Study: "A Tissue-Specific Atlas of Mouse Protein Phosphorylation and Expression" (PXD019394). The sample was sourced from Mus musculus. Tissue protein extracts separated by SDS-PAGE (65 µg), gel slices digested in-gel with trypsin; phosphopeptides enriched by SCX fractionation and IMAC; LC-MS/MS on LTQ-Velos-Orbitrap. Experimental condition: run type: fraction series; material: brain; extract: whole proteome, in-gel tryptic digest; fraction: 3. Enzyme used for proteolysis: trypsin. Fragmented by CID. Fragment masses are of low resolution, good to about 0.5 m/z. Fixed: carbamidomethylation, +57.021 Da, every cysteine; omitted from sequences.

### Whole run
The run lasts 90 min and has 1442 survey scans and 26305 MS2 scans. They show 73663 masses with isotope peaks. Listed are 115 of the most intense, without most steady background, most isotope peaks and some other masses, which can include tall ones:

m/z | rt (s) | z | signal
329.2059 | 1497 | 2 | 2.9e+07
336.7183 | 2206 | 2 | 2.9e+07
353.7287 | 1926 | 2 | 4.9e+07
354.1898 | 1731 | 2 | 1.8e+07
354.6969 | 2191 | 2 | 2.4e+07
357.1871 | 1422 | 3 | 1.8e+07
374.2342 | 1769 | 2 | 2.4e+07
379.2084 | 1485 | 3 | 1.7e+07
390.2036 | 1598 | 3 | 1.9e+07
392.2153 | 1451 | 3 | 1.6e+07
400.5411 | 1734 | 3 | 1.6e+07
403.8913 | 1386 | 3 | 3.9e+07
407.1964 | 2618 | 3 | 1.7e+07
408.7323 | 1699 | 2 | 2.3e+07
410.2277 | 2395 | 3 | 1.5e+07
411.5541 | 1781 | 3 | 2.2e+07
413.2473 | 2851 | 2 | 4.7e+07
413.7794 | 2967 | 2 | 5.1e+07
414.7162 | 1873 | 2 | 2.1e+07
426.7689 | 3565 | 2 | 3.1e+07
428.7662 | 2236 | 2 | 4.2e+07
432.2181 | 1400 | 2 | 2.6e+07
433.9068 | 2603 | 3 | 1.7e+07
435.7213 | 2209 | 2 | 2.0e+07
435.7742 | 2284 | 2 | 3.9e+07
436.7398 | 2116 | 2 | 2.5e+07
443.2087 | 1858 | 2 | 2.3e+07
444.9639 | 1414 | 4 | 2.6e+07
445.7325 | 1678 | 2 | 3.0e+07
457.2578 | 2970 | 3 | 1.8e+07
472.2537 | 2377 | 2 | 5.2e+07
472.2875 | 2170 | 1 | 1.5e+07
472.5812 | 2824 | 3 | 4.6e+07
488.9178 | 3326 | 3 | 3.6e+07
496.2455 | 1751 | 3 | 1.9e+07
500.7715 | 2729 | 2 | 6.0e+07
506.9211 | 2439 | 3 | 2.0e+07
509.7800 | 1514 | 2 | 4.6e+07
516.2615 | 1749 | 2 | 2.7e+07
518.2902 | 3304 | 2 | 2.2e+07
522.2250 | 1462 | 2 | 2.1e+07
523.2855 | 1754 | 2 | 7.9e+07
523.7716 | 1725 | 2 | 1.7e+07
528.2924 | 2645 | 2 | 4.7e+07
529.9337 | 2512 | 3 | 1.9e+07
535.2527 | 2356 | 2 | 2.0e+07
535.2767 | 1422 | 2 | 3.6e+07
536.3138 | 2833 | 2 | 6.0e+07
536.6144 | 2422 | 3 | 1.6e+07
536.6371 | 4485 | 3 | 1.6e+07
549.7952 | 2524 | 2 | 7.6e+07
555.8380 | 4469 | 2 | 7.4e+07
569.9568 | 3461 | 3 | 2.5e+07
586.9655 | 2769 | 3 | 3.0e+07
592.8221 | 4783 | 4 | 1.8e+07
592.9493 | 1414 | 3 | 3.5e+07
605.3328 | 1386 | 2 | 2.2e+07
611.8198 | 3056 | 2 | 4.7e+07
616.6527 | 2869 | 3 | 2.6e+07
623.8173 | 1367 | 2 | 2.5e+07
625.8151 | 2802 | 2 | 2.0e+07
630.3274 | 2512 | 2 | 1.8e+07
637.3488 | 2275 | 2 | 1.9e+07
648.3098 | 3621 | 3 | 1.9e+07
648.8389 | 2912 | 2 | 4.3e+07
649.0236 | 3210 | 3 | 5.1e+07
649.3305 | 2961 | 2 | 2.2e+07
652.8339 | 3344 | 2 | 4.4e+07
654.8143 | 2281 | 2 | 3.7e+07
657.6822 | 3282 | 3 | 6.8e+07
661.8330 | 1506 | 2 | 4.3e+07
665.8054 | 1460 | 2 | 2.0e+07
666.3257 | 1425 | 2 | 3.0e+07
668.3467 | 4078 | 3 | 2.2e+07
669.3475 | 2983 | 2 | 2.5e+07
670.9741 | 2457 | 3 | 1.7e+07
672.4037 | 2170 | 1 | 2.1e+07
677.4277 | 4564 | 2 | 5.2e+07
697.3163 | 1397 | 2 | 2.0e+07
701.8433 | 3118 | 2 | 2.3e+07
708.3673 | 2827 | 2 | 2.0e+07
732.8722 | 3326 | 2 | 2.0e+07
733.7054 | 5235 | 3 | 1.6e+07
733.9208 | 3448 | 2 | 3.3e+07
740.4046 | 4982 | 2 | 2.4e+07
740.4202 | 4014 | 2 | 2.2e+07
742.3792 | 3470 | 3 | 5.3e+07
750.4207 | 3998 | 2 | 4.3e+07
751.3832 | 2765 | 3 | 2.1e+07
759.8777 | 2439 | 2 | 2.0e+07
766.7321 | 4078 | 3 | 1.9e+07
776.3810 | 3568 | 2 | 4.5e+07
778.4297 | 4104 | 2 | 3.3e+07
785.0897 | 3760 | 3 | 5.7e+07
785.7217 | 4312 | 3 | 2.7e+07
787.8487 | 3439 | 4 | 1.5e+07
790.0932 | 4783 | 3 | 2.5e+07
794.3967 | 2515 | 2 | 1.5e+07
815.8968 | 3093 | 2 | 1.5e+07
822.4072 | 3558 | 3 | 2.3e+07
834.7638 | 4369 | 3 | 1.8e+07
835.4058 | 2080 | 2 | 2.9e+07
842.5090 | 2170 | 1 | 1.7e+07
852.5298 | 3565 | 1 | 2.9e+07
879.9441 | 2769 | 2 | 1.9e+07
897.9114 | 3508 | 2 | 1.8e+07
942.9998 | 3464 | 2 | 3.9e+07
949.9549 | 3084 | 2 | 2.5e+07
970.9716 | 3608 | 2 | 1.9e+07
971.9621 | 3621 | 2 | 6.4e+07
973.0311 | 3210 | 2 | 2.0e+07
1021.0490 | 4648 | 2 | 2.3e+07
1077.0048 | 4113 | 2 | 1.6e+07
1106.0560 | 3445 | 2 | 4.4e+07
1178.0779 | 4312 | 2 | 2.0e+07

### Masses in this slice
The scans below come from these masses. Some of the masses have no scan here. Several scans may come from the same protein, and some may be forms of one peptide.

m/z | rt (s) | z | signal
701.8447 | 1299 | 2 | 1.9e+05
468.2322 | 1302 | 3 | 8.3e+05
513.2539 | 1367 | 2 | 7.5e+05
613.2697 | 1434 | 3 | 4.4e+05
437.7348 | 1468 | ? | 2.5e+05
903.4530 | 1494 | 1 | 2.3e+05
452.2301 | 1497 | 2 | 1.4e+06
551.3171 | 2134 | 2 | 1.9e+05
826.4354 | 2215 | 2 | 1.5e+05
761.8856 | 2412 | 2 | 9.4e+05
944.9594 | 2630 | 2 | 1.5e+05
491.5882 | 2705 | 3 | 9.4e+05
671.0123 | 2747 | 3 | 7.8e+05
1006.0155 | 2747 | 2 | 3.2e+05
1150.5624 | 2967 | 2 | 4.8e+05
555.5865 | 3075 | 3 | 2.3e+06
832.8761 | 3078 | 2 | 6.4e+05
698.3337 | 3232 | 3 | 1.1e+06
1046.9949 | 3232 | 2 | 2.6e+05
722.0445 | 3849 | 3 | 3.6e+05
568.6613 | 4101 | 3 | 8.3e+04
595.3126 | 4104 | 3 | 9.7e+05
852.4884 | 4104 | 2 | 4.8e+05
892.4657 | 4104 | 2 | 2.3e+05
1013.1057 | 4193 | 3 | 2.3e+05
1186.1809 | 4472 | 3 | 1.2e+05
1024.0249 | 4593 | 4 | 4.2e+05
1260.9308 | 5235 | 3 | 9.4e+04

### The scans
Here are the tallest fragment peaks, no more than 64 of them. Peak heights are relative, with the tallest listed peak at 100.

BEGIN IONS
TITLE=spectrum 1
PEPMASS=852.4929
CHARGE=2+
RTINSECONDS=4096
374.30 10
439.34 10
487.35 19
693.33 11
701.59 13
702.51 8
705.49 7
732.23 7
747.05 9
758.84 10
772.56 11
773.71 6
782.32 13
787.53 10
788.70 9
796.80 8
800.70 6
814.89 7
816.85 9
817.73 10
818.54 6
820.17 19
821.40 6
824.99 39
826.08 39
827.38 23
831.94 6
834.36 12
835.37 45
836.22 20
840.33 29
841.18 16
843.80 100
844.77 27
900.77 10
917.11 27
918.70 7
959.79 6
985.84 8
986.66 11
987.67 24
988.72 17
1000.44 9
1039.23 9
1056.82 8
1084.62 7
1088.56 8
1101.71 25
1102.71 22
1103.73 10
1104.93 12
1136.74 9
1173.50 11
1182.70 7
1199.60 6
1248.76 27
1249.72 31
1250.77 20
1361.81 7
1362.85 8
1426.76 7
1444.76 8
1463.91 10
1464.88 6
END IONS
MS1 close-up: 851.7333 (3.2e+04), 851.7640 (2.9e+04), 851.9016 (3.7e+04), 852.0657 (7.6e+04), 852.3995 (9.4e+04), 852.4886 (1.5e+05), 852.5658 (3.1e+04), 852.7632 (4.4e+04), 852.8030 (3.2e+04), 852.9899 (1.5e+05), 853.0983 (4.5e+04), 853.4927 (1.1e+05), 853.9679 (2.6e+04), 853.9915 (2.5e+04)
Putative peptide: QLTIFNSQATIIIGGK
Confidence in the match: 0.90
Runners-up: none in contention
Protein: Neurexin-1 (Nrxn1, Q9CS84)
Peak identities: y4 374.30, y5 487.35, y7 701.59, y8 772.56, y9 900.77, y10 987.67, y11 1101.71, y12 1248.76, y13 1361.81, y14++ 732.23, y11-NH3 1084.62, b4-NH3 439.34, b7-NH3 787.53, b9-NH3 986.66, b11-H2O 1199.60, b13-NH3 1426.76, precursor-H2O++ 843.80, y8 13C 773.71, y10 13C 988.72, y11 13C 1102.71

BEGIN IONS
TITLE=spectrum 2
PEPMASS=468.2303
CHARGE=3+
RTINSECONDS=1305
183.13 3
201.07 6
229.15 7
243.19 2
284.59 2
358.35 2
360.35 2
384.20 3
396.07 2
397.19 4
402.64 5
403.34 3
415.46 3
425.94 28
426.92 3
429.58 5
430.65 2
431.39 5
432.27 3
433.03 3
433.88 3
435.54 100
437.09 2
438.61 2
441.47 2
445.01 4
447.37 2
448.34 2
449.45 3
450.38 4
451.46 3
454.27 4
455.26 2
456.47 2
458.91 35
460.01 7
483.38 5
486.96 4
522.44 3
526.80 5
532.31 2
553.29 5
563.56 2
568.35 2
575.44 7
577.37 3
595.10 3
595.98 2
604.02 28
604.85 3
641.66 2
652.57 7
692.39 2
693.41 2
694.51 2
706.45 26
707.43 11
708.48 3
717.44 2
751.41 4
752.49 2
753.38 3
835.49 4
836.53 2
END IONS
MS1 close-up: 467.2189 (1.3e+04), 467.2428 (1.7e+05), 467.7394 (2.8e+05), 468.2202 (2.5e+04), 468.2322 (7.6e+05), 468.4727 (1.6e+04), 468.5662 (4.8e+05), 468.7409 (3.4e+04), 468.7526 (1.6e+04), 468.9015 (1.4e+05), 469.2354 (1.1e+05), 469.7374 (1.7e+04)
Putative peptide: VPGPSN[+0.9840]GPQHAQGR
Confidence in the match: 0.98
Runners-up: none in contention
Protein: Nitric oxide synthase 1 (Nos1, Q9Z0J4)
Peak identities: y3 360.35, y4 431.39, y5 568.35, y8++ 425.94, y9++ 483.38, y10++ 526.80, y11++ 575.44, y12++ 604.02, y13++ 652.57, y13+++ 435.54, b6 553.29, b9 835.49, b10++ 486.96, b11++ 522.44, b9 13C 836.53

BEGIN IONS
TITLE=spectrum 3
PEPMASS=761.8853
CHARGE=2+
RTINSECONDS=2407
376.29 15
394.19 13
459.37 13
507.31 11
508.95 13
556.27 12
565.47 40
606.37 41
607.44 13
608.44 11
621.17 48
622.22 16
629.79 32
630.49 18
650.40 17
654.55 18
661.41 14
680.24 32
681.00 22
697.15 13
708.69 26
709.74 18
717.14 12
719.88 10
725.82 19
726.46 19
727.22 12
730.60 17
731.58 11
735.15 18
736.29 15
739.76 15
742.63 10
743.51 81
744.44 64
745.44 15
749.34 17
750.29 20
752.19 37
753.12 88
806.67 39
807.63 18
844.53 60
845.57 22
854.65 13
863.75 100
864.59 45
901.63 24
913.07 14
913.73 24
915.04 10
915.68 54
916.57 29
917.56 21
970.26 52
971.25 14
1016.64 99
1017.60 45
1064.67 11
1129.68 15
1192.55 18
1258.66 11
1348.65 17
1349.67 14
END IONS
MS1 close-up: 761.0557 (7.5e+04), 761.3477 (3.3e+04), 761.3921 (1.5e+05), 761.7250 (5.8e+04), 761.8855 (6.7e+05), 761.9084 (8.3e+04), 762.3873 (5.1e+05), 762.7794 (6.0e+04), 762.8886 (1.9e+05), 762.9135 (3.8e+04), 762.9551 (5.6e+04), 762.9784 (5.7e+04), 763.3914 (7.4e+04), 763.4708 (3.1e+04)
Putative peptide: YTEITATHFQGVR
Confidence in the match: 0.99
Runners-up: none in contention
Protein: Glycogen debranching enzyme (Agl, F8VPN4)
Peak identities: y4 459.37, y5 606.37, y6 743.51, y7 844.53, y8 915.68, y9 1016.64, y9++ 508.95, y10 1129.68, y10++ 565.47, y11 1258.66, y11++ 629.79, b3 394.19, b4 507.31, b9 1064.67, b10 1192.55, b12 1348.65, y6-NH3 726.46, b3-H2O 376.29, b6-H2O 661.41, precursor-H2O++ 753.12, y5 13C 607.44, y7 13C 845.57, y8 13C 916.57, y9 13C 1017.60, b12 13C 1349.67

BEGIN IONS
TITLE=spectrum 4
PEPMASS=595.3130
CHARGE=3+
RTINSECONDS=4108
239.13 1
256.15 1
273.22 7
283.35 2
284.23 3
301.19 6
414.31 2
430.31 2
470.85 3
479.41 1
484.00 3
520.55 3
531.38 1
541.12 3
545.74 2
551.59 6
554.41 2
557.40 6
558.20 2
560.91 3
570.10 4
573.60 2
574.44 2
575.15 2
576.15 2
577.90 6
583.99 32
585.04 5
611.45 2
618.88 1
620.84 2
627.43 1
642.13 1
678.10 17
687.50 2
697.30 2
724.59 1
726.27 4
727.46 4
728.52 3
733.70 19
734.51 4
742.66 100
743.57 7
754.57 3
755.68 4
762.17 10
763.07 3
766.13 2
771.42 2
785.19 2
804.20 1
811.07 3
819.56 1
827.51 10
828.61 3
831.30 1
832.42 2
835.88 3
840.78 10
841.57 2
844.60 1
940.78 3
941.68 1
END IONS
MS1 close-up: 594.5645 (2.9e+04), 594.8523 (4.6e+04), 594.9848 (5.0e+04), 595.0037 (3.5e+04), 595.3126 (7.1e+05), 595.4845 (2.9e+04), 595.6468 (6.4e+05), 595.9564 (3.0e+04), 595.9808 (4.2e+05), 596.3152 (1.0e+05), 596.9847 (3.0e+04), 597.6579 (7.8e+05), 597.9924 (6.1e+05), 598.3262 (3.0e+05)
Putative peptide: NWETDVVLTDTLHLK
Confidence in the match: 0.99
Runners-up: none in contention
Protein: Nitric oxide synthase 1 (Nos1, Q9Z0J4)
Peak identities: y7 827.51, y8 940.78, y9++ 520.55, y10++ 570.10, y12++ 678.10, y13++ 742.66, b2 301.19, y13-H2O++ 733.70, b2-NH3 284.23, a2 273.22, y7 13C 828.61, y8 13C 941.68

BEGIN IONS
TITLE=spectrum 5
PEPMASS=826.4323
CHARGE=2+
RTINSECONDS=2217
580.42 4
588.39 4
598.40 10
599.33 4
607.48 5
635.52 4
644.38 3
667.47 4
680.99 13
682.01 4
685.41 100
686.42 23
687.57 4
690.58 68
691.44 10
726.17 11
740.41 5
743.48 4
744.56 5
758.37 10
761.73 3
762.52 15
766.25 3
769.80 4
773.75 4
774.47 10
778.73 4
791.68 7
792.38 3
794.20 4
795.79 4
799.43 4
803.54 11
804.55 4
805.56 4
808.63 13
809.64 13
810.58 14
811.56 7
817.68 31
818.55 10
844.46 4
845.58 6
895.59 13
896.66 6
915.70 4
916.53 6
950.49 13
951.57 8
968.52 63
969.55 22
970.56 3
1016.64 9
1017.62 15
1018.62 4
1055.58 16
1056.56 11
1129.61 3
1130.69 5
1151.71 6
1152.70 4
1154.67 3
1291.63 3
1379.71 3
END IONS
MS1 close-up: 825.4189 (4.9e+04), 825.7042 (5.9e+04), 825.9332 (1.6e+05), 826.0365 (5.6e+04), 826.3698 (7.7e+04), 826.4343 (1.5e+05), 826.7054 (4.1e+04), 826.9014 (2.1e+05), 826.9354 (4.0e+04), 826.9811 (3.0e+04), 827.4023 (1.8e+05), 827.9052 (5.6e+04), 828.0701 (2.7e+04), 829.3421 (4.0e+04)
Putative peptide: KYTEITATHFQ[+0.9840]GVR
Confidence in the match: 0.60
Runners-up: KYTEITATHFQGVR with an M+1 precursor 0.05; another sequence or form 0.35
The extra dalton could be deamidation or an isotope peak.
Protein: Glycogen debranching enzyme (Agl, F8VPN4), if the peptide is right
Peak identities (first sequence): y6 744.56, y8 916.53, y9 1017.62, y10 1130.69, y13++ 762.52, b5 635.52, y12++ or b12-H2O++ 680.99, precursor-H2O++ 817.68, y9 13C 1018.62

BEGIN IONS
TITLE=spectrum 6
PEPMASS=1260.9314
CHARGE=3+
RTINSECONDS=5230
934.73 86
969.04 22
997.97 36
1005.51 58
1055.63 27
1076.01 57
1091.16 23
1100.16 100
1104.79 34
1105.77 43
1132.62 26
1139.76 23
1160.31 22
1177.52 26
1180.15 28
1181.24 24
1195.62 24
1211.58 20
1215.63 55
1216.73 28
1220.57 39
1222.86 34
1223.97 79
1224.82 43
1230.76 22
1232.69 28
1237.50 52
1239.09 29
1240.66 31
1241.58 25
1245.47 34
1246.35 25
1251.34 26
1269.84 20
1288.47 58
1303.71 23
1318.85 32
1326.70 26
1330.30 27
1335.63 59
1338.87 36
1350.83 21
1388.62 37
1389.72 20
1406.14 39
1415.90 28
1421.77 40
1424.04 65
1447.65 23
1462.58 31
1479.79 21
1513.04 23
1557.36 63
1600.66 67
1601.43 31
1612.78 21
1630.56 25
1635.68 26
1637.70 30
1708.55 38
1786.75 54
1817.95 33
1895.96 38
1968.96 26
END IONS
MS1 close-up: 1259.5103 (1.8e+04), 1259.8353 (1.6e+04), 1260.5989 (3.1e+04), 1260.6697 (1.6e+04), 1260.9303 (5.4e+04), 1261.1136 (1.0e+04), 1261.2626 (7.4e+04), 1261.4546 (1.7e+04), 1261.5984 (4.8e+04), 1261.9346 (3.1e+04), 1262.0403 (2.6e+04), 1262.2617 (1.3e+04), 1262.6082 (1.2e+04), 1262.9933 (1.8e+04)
Putative peptide: DSYGASSPWCDYQLRPN[+0.9840]FTIAM[+15.9949]VVAPELFTAEK
Confidence in the match: 0.85
Runners-up: another sequence or form 0.15
Protein: Glycogen debranching enzyme (Agl, F8VPN4)
Peak identities: y9 1005.51, y10 1104.79, y12 1350.83, y13 1421.77, y18++ 997.97, y19++ 1076.01, y20++ 1132.62, y23++ 1335.63, y24++ 1415.90, y26++ 1557.36, y27++ 1600.66, y30++ 1708.55, y32+++ 1222.86, b14 1630.56, b15 1786.75, b24++ 1388.62, b25++ 1424.04, b32++ 1817.95, y23-H2O++ 1326.70, b23-H2O++ 1330.30

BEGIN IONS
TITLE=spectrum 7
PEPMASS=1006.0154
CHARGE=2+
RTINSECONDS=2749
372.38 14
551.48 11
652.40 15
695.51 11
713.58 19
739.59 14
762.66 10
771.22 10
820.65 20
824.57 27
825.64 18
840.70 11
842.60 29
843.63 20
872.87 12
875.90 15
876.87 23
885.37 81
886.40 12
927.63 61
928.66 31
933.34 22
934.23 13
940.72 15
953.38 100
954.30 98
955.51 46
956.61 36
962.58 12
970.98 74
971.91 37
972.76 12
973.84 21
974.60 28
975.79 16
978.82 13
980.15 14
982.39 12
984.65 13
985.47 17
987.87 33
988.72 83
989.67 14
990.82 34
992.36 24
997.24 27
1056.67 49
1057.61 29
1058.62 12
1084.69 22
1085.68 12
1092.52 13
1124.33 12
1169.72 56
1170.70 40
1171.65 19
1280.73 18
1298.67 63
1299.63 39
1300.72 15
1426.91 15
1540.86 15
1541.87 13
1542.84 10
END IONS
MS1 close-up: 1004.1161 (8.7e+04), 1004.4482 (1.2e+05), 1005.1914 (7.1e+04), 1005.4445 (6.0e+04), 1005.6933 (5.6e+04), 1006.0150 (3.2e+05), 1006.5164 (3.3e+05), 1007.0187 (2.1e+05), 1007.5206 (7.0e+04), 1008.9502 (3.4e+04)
Putative peptide: LEEVNKEIESTSTYQLK
Confidence in the match: 0.99
Runners-up: none in contention
Protein: Nitric oxide synthase 1 (Nos1, Q9Z0J4)
Peak identities: y4 551.48, y5 652.40, y6 739.59, y7 840.70, y8 927.63, y9 1056.67, y10 1169.72, y11 1298.67, y12 1426.91, y13 1540.86, y13++ 771.22, y14++ 820.65, y15++ 885.37, b3 372.38, b6 713.58, b7 842.60, b9 1084.69, y11-H2O 1280.73, b6-H2O 695.51, b7-H2O 824.57, precursor-H2O++ 997.24, b7-H2O 13C 825.64, b7 13C 843.63, y8 13C 928.66, y9 13C 1057.61, b9 13C 1085.68, y10 13C 1170.70, y11 13C 1299.63, y13 13C 1541.87

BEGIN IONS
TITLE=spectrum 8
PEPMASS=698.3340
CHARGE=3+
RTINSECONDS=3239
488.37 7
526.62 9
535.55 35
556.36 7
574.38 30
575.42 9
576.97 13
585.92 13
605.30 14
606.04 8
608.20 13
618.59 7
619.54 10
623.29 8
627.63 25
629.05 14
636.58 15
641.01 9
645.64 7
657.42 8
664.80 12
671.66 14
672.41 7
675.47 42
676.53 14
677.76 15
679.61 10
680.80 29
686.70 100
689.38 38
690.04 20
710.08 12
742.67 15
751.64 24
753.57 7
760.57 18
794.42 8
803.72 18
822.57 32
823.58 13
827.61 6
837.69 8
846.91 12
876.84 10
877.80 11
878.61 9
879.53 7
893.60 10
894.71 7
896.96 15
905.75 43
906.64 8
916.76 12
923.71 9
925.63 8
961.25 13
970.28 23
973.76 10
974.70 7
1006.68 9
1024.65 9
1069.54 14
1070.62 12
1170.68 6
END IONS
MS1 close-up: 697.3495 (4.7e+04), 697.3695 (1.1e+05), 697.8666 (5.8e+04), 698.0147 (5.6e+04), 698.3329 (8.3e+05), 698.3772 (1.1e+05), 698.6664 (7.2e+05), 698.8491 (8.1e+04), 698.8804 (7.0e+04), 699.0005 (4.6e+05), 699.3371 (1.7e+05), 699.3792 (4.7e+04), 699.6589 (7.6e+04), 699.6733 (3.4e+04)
Putative peptide: GPEGFTTHLETTFTGDGTPK
Confidence in the match: 0.99
Runners-up: none in contention
Protein: Nitric oxide synthase 1 (Nos1, Q9Z0J4)
Peak identities: y6 574.38, y7 675.47, y8 822.57, y9 923.71, y10 1024.65, y15++ 803.72, y17++ 905.75, y18++ 970.28, y19+++ 679.61, b5 488.37, b8 827.61, b10 1069.54, b10++ 535.55, b11 1170.68, b11++ 585.92, b12++ 636.58, b13++ 710.08, b14++ 760.57, b18++ 925.63, y6-H2O 556.36, y7-H2O 657.42, b14-H2O++ 751.64, b16-H2O++ 837.69, y6 13C 575.42, y7 13C 676.53, y8 13C 823.58

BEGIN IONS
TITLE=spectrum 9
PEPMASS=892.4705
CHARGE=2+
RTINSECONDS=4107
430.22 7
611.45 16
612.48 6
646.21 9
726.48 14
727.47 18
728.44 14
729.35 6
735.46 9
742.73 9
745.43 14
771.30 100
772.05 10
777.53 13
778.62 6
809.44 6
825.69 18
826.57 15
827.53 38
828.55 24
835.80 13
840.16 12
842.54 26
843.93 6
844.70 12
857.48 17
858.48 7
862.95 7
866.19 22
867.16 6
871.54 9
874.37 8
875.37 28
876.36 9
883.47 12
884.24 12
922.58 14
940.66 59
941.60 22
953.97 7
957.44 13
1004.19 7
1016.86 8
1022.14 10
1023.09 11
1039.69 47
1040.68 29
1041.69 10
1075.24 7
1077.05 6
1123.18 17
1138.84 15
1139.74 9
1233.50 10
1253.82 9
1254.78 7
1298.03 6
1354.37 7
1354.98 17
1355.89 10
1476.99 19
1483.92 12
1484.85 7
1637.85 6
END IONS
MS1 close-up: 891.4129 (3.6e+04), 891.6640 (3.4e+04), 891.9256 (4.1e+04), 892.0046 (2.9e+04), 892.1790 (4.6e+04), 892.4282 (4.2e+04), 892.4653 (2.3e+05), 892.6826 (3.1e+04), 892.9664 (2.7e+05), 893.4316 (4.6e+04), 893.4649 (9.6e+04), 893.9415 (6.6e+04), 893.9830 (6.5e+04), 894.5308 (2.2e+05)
Same neutral mass as scan 4, at another charge and at about the same time. The peaks in common include scan 4's y7, y8 and y13++.
Putative peptide: NWETDVVLTDTLHLK
Confidence in the match: 0.90
Runners-up: none in contention
Protein: Nitric oxide synthase 1 (Nos1, Q9Z0J4)
Peak identities: y5 611.45, y6 726.48, y7 827.53, y8 940.66, y9 1039.69, y10 1138.84, y11 1253.82, y13 1483.92, y13++ 742.73, y14++ 835.80, b3 430.22, b5 646.21, b6 745.43, b8 957.44, b14 1637.85, y7-H2O 809.44, y8-H2O 922.58, b6-H2O 727.47, precursor-H2O++ 883.47, y5 13C 612.48, y7 13C 828.55, y8 13C 941.60, y9 13C 1040.68, y10 13C 1139.74, y11 13C 1254.78, y13 13C 1484.85

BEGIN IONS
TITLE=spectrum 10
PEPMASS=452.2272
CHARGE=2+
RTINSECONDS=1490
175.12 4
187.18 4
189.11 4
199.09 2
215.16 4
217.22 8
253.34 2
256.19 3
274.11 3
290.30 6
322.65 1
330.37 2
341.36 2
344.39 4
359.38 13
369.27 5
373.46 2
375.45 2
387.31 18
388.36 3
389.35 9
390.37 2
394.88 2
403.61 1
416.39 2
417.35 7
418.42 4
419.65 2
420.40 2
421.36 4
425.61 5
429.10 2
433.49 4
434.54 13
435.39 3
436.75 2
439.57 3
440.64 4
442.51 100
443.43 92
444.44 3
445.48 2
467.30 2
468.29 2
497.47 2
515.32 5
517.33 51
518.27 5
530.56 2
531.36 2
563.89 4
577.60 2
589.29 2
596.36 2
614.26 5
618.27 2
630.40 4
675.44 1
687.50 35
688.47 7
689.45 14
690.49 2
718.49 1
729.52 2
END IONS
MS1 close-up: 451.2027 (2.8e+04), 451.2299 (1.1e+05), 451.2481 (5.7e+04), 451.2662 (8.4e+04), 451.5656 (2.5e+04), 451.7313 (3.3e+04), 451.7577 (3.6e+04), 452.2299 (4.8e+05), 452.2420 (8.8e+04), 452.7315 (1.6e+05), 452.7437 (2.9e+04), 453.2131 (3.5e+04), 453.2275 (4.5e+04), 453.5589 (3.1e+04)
Putative peptide: DTGIQVDR
Confidence in the match: 0.90
Runners-up: none in contention
Protein: Nitric oxide synthase 1 (Nos1, Q9Z0J4)
Peak identities: y1 175.12, y2 290.30, y3 389.35, y4 517.33, y5 630.40, y6 687.50, b2 217.22, b3 274.11, b4 387.31, b5 515.32, b2-H2O 199.09, b3-H2O 256.19, b4-H2O 369.27, b6-H2O 596.36, a2 189.11, b4 13C 388.36, y3 13C 390.37, y4 13C 518.27, y6 13C 688.47

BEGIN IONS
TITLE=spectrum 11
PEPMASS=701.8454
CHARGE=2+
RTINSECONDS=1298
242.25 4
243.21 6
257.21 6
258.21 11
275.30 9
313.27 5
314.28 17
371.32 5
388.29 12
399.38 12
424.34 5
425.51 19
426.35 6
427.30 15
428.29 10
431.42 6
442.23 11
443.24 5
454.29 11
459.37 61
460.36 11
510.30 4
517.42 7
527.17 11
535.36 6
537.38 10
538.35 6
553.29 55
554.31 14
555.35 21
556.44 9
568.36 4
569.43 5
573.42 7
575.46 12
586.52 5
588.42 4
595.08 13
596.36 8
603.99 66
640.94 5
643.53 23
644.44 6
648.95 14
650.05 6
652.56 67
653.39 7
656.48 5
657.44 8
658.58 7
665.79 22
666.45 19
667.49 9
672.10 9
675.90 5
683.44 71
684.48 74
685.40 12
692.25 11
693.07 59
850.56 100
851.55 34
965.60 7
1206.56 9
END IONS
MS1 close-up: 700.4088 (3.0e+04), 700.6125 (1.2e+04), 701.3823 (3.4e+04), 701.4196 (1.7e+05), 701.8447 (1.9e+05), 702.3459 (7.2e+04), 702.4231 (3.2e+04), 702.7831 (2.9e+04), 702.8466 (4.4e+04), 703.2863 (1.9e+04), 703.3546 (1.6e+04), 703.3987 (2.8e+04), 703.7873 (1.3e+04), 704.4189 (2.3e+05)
Same neutral mass as scan 2, in a different charge state and at about the same time. Shared peaks include that scan's b6, y4, y5, y11++, y12++ and y13++.
Putative peptide: VPGPSN[+0.9840]GPQHAQGR
Confidence in the match: 0.98
Runners-up: none in contention
Protein: Nitric oxide synthase 1 (Nos1, Q9Z0J4)
Peak identities: y4 431.42, y5 568.36, y8 850.56, y9 965.60, y11++ 575.46, y12 1206.56, y12++ 603.99, y13++ 652.56, b6 553.29, y13-H2O++ 643.53, b6-H2O 535.36, precursor-H2O++ 693.07, b6 13C 554.31, y8 13C 851.55

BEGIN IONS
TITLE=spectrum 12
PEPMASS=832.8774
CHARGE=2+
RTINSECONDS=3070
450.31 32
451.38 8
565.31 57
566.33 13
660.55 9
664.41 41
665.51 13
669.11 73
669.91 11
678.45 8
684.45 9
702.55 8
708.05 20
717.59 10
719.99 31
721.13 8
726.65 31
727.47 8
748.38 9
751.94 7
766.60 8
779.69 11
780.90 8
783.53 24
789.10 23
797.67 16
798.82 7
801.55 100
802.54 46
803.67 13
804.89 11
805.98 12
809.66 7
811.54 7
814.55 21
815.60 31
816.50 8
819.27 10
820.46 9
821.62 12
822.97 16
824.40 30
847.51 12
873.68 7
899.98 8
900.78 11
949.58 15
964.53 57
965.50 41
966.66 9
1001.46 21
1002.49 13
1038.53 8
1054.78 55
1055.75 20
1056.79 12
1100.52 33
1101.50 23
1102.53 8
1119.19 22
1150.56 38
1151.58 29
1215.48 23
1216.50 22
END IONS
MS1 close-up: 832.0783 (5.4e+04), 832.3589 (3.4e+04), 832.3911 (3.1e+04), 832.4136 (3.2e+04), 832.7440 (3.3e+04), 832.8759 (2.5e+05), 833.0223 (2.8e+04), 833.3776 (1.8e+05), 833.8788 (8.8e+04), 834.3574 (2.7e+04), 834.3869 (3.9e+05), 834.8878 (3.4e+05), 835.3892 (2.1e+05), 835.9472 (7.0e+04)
Putative peptide: VNDGEWYHVDFQR
Confidence in the match: 0.99
Runners-up: none in contention
Protein: Neurexin-1 (Nrxn1, Q9CS84)
Peak identities: y3 450.31, y4 565.31, y5 664.41, y6 801.55, y7 964.53, y8 1150.56, y10++ 669.11, y11++ 726.65, b8 1001.46, b9 1100.52, b10 1215.48, y12++ or y6-H2O 783.53, y3 13C 451.38, y4 13C 566.33, y5 13C 665.51, y6 13C 802.54, y7 13C 965.50, b8 13C 1002.49, b9 13C 1101.50, y8 13C 1151.58, b10 13C 1216.50

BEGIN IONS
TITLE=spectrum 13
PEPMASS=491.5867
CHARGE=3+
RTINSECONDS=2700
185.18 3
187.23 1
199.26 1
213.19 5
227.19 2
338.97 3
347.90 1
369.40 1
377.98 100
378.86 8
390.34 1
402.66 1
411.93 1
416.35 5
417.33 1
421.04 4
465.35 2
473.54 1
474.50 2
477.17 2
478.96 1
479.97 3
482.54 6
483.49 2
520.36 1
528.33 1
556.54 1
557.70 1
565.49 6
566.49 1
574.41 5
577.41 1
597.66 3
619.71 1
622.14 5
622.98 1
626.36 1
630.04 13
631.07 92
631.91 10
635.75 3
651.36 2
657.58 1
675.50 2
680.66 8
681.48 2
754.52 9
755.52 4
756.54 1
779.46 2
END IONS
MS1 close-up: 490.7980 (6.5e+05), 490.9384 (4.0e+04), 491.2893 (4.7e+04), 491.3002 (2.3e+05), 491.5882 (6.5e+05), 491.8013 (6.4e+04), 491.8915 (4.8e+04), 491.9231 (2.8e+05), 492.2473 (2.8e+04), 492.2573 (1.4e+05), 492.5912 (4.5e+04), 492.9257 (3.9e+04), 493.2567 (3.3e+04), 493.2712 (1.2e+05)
Putative peptide: no reliable match

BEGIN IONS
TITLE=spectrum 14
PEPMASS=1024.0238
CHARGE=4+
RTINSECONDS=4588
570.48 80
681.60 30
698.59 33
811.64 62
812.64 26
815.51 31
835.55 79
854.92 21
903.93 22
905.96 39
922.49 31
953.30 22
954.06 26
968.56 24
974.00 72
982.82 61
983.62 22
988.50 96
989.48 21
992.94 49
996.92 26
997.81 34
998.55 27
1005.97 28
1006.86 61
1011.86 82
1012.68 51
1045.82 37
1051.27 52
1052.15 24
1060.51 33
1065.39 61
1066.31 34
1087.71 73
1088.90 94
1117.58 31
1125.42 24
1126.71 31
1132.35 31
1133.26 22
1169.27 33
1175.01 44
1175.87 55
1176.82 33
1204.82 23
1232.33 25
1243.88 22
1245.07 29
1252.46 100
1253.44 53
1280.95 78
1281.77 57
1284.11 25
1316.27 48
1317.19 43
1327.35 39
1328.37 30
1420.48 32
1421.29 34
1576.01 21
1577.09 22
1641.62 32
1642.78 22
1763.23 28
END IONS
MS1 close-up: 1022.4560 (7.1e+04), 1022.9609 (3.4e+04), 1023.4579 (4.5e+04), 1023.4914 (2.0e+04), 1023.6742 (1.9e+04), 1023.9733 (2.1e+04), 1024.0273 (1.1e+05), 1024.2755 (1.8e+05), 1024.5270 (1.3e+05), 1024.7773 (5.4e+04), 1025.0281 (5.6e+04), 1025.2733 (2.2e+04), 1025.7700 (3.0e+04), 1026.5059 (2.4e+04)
Putative peptide: FGGFGGPGGVGGLGGPGGFGPGGYPGGIHEVSVNQSLLQPLNVK with an M+1 precursor
Confidence in the match: 0.90
Runners-up: none in contention
Peak identities: y5 570.48, y6 698.59, y7 811.64, y9 1011.86, y20++ 1065.39, y24++ 1252.46, y24+++ 835.55, y25++ 1280.95, y27+++ 922.49, y30+++ 992.94, b13 1060.51, b14 1117.58, b24++ 982.82, b31++ 1327.35, b33++ 1420.48, b37++ 1641.62, b36-H2O++ 1576.01, y31-H2O+++ or y31-NH3+++ 1005.97, y7 13C 812.64, y9 13C 1012.68

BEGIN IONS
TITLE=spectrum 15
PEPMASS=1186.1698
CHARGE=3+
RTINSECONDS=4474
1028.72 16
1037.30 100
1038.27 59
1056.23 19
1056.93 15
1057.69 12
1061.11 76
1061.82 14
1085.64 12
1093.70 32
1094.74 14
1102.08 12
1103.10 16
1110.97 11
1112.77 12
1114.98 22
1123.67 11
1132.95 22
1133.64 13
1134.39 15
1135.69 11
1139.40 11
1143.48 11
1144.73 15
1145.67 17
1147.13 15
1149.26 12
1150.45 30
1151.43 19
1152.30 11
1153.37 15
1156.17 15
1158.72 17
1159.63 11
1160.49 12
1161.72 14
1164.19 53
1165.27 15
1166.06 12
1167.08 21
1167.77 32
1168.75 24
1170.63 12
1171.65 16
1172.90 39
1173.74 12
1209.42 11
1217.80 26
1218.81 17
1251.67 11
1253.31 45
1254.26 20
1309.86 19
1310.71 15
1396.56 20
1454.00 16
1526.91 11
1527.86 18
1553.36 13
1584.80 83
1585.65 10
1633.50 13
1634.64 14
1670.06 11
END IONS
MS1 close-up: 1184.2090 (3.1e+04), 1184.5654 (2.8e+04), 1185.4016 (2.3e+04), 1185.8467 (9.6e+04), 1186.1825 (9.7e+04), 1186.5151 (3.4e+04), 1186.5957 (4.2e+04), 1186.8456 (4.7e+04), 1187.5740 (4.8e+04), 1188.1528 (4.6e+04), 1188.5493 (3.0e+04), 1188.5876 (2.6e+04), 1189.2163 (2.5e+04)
Putative peptide: GCAVDM[+15.9949]DTALATFIPHDN[+0.9840]GPAAIEECCNWFR with an M+1 precursor
Confidence in the match: 0.20
Runners-up: GCAVDM[+15.9949]DTALATFIPHDNGPAAIEECCN[+0.9840]WFR with an M+1 precursor 0.10; another sequence or form 0.70
Protein: Glycogen debranching enzyme (Agl, F8VPN4), if the peptide is right
Peak identities (first sequence): y17++ 1037.30, y18++ 1093.70, y19++ 1167.77, y21++ 1253.31, y25++ 1454.00, y27++ 1584.80, y29++ 1670.06

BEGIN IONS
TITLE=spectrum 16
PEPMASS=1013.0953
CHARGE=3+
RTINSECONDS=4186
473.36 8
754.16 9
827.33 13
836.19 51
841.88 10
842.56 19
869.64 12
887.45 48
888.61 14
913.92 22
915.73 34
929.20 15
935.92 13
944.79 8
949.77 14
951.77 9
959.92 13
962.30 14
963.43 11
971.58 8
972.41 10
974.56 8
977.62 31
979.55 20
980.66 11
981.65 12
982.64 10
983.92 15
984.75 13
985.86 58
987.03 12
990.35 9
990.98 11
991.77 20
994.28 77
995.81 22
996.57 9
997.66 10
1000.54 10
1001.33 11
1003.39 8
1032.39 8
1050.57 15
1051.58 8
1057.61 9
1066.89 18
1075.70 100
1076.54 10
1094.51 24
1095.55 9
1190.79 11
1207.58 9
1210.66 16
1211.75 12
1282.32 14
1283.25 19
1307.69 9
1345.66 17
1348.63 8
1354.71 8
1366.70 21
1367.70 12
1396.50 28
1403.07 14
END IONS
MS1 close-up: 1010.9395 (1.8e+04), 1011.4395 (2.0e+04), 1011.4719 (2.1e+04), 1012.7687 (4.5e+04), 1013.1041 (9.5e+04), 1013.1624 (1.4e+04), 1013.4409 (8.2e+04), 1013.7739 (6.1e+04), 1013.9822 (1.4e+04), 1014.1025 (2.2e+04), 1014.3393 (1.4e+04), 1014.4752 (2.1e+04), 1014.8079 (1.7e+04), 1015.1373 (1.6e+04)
Putative peptide: TLDPDDMVYCGVYDN[+0.9840]ALDNDNYNLAR
Confidence in the match: 0.80
Runners-up: another sequence or form 0.20
Protein: Glycogen debranching enzyme (Agl, F8VPN4), if the peptide is right
Peak identities: y4 473.36, y8 979.55, y9 1094.51, y10 1207.58, y14++ 836.19, y17++ 994.28, y23++ 1354.71, b8 887.45, b9 1050.57, b10 1210.66, b12 1366.70, b16++ 915.73, b17++ 972.41, b22++ 1283.25, b9-H2O 1032.39, b12-H2O 1348.63, b8 13C 888.61, y8 13C 980.66, b9 13C 1051.58, y9 13C 1095.55, b10 13C 1211.75, b12 13C 1367.70

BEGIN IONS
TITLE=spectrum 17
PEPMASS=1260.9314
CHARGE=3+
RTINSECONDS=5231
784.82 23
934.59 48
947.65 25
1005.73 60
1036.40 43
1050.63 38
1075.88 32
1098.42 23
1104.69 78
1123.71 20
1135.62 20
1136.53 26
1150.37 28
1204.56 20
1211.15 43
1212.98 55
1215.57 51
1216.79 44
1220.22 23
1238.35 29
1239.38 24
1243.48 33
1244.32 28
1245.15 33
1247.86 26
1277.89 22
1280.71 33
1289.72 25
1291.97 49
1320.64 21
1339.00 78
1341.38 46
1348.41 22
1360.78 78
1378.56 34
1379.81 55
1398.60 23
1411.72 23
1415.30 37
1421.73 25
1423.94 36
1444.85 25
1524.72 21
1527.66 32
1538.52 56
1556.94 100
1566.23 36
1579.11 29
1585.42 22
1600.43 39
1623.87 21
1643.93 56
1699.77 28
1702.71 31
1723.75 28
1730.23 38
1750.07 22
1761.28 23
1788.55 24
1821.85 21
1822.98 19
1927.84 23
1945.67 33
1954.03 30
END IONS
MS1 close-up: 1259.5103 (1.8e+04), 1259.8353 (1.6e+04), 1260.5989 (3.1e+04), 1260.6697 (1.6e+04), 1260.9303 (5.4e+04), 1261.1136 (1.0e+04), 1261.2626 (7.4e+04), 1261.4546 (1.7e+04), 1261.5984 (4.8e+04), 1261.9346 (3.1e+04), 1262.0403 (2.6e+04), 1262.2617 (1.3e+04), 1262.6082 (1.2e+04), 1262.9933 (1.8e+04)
Putative peptide: DSYGASSPWCDYQLRPNFTIAM[+15.9949]VVAPELFTAEK with an M+1 precursor
Confidence in the match: 0.90
Runners-up: none in contention
Protein: Glycogen debranching enzyme (Agl, F8VPN4)
Peak identities: y8 934.59, y9 1005.73, y10 1104.69, y13 1421.73, y19++ 1075.88, y22++ 1277.89, y24++ 1415.30, y26++ 1556.94, y27++ 1600.43, y28++ 1643.93, b19++ 1123.71, b21++ 1215.57, b23++ 1339.00, b25++ 1423.94

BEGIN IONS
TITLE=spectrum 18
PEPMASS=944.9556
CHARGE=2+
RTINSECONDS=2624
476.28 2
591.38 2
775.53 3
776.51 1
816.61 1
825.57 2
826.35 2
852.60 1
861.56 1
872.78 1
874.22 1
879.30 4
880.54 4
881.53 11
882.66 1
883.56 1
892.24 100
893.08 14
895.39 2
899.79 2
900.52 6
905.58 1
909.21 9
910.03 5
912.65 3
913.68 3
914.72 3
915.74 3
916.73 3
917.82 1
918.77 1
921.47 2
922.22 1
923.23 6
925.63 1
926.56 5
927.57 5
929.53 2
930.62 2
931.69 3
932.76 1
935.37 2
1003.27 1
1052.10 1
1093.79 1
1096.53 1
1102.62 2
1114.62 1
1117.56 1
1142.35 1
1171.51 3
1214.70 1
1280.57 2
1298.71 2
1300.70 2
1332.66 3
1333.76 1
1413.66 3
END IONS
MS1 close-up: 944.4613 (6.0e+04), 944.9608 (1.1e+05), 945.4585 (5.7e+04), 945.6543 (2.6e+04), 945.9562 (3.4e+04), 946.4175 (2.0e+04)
Putative peptide: GQGAGSVSQAN[+0.9840]GVAIDPTMK
Confidence in the match: 0.85
Runners-up: another sequence or form 0.15
Protein: Nitric oxide synthase 1 (Nos1, Q9Z0J4)
Peak identities: y4 476.28, y5 591.38, y7 775.53, y9 931.69, y13 1332.66, b15 1298.71, b10-NH3 826.35, y7 13C 776.51, y9 13C 932.76, y13 13C 1333.76

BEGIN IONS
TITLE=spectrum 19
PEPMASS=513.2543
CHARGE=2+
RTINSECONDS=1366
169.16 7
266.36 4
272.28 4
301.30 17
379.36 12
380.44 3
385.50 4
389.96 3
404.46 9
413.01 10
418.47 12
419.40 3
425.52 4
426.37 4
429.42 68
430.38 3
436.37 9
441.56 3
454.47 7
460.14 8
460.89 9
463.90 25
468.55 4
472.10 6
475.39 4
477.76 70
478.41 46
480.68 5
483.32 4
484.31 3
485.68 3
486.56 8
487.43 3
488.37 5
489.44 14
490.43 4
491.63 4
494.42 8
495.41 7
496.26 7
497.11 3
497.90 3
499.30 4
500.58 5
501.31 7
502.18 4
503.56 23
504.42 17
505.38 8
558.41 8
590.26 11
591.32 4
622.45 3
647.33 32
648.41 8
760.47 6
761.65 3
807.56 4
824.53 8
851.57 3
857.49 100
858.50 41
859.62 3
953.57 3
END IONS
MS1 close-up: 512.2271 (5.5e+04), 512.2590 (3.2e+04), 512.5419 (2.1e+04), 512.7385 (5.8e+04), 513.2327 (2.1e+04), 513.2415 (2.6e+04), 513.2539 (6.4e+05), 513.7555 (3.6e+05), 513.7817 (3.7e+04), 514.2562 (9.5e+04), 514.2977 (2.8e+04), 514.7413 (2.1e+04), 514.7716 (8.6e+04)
Putative peptide: APPLGGENDR
Confidence in the match: 0.99
Runners-up: none in contention
Protein: Nitric oxide synthase 1 (Nos1, Q9Z0J4)
Peak identities: y3 404.46, y5 590.26, y6 647.33, y7 760.47, y8 857.49, y8++ 429.42, y9++ 477.76, b2 169.16, b3 266.36, b4 379.36, b5 436.37, b7 622.45, b9 851.57, y2-H2O 272.28, b5-H2O 418.47, b6-H2O 475.39, b4 13C 380.44, b5-H2O 13C 419.40, y5 13C 591.32, y6 13C 648.41, y7 13C 761.65, y8 13C 858.50

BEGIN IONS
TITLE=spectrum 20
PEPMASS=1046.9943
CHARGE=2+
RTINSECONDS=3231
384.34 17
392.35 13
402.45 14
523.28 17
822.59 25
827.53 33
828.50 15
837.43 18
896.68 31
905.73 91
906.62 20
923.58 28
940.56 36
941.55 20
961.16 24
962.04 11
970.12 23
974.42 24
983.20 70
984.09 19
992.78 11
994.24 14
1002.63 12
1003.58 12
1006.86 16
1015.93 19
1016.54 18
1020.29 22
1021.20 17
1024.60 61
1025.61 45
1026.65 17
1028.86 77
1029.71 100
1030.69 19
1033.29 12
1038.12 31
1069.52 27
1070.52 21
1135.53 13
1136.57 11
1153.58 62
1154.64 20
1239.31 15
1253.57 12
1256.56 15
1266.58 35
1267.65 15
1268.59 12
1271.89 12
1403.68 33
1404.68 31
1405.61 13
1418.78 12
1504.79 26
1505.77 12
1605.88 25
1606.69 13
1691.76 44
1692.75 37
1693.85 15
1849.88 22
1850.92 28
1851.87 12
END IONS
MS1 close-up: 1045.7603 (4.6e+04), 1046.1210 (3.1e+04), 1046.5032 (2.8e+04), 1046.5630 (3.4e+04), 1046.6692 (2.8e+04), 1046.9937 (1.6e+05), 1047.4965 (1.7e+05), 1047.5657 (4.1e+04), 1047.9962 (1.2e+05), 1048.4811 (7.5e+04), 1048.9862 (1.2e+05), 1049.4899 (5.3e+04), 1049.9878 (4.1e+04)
The same neutral mass as scan 8, at another charge and at about the same time. Recurring here: that scan's b8, b10, y8, y9, y10, y17++ and y18++.
Putative peptide: GPEGFTTHLETTFTGDGTPK
Confidence in the match: 0.99
Runners-up: none in contention
Protein: Nitric oxide synthase 1 (Nos1, Q9Z0J4)
Peak identities: y4 402.45, y8 822.59, y9 923.58, y10 1024.60, y11 1153.58, y12 1266.58, y13 1403.68, y14 1504.79, y15 1605.88, y17++ 905.73, y18++ 970.12, b8 827.53, b9 940.56, b10 1069.52, b12 1271.89, b13 1418.78, b16 1691.76, b18 1849.88, y4-H2O 384.34, y11-H2O 1135.53, y17-H2O++ 896.68, b12-H2O 1253.57, precursor-H2O++ 1038.12, b8 13C 828.50, b9 13C 941.55, y10 13C 1025.61, b10 13C 1070.52, y11-H2O 13C 1136.57, y11 13C 1154.64, y12 13C 1267.65, y13 13C 1404.68, y14 13C 1505.77, y15 13C 1606.69, b16 13C 1692.75, b18 13C 1850.92

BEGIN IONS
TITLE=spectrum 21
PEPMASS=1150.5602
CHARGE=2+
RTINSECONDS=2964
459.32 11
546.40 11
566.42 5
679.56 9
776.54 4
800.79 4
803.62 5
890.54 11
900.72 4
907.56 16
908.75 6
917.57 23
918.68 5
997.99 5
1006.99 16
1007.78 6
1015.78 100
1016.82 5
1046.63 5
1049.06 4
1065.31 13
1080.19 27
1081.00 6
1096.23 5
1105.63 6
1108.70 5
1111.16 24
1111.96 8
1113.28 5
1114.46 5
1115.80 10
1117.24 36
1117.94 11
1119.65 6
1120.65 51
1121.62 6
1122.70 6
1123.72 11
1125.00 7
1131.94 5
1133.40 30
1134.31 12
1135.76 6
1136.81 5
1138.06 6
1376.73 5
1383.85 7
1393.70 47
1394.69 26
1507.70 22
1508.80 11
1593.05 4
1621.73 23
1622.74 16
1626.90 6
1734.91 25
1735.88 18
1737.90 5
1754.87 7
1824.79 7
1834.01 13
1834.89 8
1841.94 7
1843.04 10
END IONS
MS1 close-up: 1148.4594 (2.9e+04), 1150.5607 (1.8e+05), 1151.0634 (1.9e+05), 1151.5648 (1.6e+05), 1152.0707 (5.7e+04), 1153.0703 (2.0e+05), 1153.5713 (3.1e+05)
Putative peptide: GNVPVVLNNPYSENEQSPASGK
Confidence in the match: 0.99
Runners-up: none in contention
Protein: Nitric oxide synthase 1 (Nos1, Q9Z0J4)
Peak identities: y5 459.32, y6 546.40, y8 803.62, y9 917.57, y10 1046.63, y11 1133.40, y13 1393.70, y14 1507.70, y15 1621.73, y16 1734.91, y17 1834.01, y19++ 1015.78, y20++ 1065.31, b6 566.42, b7 679.56, b9 907.56, b13 1383.85, b15 1626.90, b16 1754.87, b17 1841.94, y13-NH3 1376.73, b8-NH3 776.54, b9-NH3 890.54, b16-NH3 1737.90, b9 13C 908.75, y9 13C 918.68, y11 13C 1134.31, y13 13C 1394.69, y14 13C 1508.80, y15 13C 1622.74, y16 13C 1735.88, y17 13C 1834.89

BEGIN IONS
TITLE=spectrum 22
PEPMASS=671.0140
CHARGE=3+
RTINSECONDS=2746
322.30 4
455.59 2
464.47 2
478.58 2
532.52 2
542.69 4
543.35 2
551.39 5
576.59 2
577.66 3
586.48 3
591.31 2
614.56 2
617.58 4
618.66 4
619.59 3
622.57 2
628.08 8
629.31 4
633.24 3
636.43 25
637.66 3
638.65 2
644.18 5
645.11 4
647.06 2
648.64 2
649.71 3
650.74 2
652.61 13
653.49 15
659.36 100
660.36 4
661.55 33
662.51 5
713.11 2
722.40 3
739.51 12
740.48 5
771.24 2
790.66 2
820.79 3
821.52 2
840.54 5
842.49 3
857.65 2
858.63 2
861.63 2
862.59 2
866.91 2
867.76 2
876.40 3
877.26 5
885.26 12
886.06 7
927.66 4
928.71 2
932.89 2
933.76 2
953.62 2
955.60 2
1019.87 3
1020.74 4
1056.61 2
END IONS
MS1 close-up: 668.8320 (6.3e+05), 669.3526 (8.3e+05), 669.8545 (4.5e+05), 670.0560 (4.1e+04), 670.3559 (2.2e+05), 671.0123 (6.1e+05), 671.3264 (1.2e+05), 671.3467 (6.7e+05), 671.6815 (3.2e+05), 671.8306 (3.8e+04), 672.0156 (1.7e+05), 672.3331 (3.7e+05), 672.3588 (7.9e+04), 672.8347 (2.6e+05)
Same neutral mass as scan 7, in a different charge state and at about the same time. The peaks in common include scan 7's b7, y4, y5, y6, y7, y8, y9 and y15++.
Putative peptide: LEEVNKEIESTSTYQLK
Confidence in the match: 0.99
Runners-up: none in contention
Protein: Nitric oxide synthase 1 (Nos1, Q9Z0J4)
Peak identities: y4 551.39, y5 652.61, y6 739.51, y7 840.54, y8 927.66, y8++ 464.47, y9 1056.61, y15++ 885.26, b7 842.49, b8 955.60, b10++ 586.48, y6 13C 740.48, y8 13C 928.71

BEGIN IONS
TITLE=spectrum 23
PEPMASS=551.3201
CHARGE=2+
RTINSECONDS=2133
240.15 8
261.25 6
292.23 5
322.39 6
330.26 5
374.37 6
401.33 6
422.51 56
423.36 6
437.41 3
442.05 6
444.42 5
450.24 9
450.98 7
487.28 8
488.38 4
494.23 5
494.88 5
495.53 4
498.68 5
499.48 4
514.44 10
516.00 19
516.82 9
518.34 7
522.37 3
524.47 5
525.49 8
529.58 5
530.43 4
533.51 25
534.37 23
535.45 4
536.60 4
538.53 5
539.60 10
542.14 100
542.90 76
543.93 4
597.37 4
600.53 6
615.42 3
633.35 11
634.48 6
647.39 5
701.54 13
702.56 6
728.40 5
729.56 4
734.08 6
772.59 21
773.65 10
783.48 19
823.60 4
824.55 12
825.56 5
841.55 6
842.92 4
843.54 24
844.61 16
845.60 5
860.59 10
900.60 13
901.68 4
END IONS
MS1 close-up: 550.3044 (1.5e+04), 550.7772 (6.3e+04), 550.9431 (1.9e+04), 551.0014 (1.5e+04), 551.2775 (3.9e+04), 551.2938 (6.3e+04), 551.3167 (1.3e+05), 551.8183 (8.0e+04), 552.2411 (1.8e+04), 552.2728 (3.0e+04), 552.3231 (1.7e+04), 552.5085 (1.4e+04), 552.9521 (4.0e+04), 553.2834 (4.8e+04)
Compared with scan 1, the neutral mass is about 602.35 Da lighter. The peaks in common include that scan's y4, y5, y7, y8 and y9.
Putative peptide: NSQATIIIGGK
Confidence in the match: 0.99
Runners-up: none in contention
Protein: Neurexin-1 (Nrxn1, Q9CS84)
Peak identities: y3 261.25, y4 374.37, y5 487.28, y6 600.53, y7 701.54, y8 772.59, y9 900.60, b3 330.26, b4 401.33, b6 615.42, b7 728.40, b8 841.55, b6-H2O 597.37, b8-H2O 823.60, b8-NH3 824.55, precursor-H2O++ 542.14, y7 13C 702.56, y8 13C 773.65, b8-NH3 13C 825.56, y9 13C 901.68

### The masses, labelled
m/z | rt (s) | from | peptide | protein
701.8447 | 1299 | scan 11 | VPGPSN[+0.9840]GPQHAQGR | Nos1
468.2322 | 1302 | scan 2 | VPGPSN[+0.9840]GPQHAQGR | Nos1
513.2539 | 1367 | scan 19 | APPLGGENDR | Nos1
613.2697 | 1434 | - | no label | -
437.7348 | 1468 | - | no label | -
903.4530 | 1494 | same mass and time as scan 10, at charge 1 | DTGIQVDR | Nos1
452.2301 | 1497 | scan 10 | DTGIQVDR | Nos1
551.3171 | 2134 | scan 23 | NSQATIIIGGK | Nrxn1
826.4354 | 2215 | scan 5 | KYTEITATHFQ[+0.9840]GVR (uncertain) | Agl, if the peptide is right
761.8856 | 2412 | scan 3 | YTEITATHFQGVR | Agl
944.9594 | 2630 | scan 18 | GQGAGSVSQAN[+0.9840]GVAIDPTMK | Nos1
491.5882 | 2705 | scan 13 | no label | -
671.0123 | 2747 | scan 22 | LEEVNKEIESTSTYQLK | Nos1
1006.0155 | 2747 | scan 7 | LEEVNKEIESTSTYQLK | Nos1
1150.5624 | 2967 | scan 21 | GNVPVVLNNPYSENEQSPASGK | Nos1
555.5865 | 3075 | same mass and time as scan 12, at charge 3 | VNDGEWYHVDFQR | Nrxn1
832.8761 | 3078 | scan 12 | VNDGEWYHVDFQR | Nrxn1
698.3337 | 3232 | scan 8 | GPEGFTTHLETTFTGDGTPK | Nos1
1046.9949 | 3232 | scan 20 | GPEGFTTHLETTFTGDGTPK | Nos1
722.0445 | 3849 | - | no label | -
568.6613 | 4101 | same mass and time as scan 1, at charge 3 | QLTIFNSQATIIIGGK | Nrxn1
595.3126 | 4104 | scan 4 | NWETDVVLTDTLHLK | Nos1
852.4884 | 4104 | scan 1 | QLTIFNSQATIIIGGK | Nrxn1
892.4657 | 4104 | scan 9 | NWETDVVLTDTLHLK | Nos1
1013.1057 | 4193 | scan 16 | TLDPDDMVYCGVYDN[+0.9840]ALDNDNYNLAR (uncertain) | Agl, if the peptide is right
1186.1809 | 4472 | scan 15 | GCAVDM[+15.9949]DTALATFIPHDN[+0.9840]GPAAIEECCNWFR with an M+1 precursor (only a guess) | Agl, if the peptide is right
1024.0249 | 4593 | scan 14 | FGGFGGPGGVGGLGGPGGFGPGGYPGGIHEVSVNQSLLQPLNVK with an M+1 precursor | -
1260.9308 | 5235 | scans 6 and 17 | DSYGASSPWCDYQLRPNFTIAM[+15.9949]VVAPELFTAEK with an M+1 precursor | Agl

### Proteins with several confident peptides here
- Scans 1, 12 and 23: 3 peptides of Neurexin-1 (Nrxn1, Q9CS84). These scans cover residues 577-589 and 1279-1294 of its 1514 residues.
- Scans 2, 4, 7, 8, 9, 10, 11, 18, 19, 20, 21 and 22: 8 peptides of Nitric oxide synthase 1 (Nos1, Q9Z0J4). These scans cover residues 99-118, 152-185, 230-237, 246-255, 264-285, 305-319 and 381-397 of its 1429 residues.
- Scans 3, 6 and 17: 2 peptides of Glycogen debranching enzyme (Agl, F8VPN4). These scans cover residues 512-524 and 1364-1396 of its 1532 residues. Scans 5, 15 and 16 may belong here too.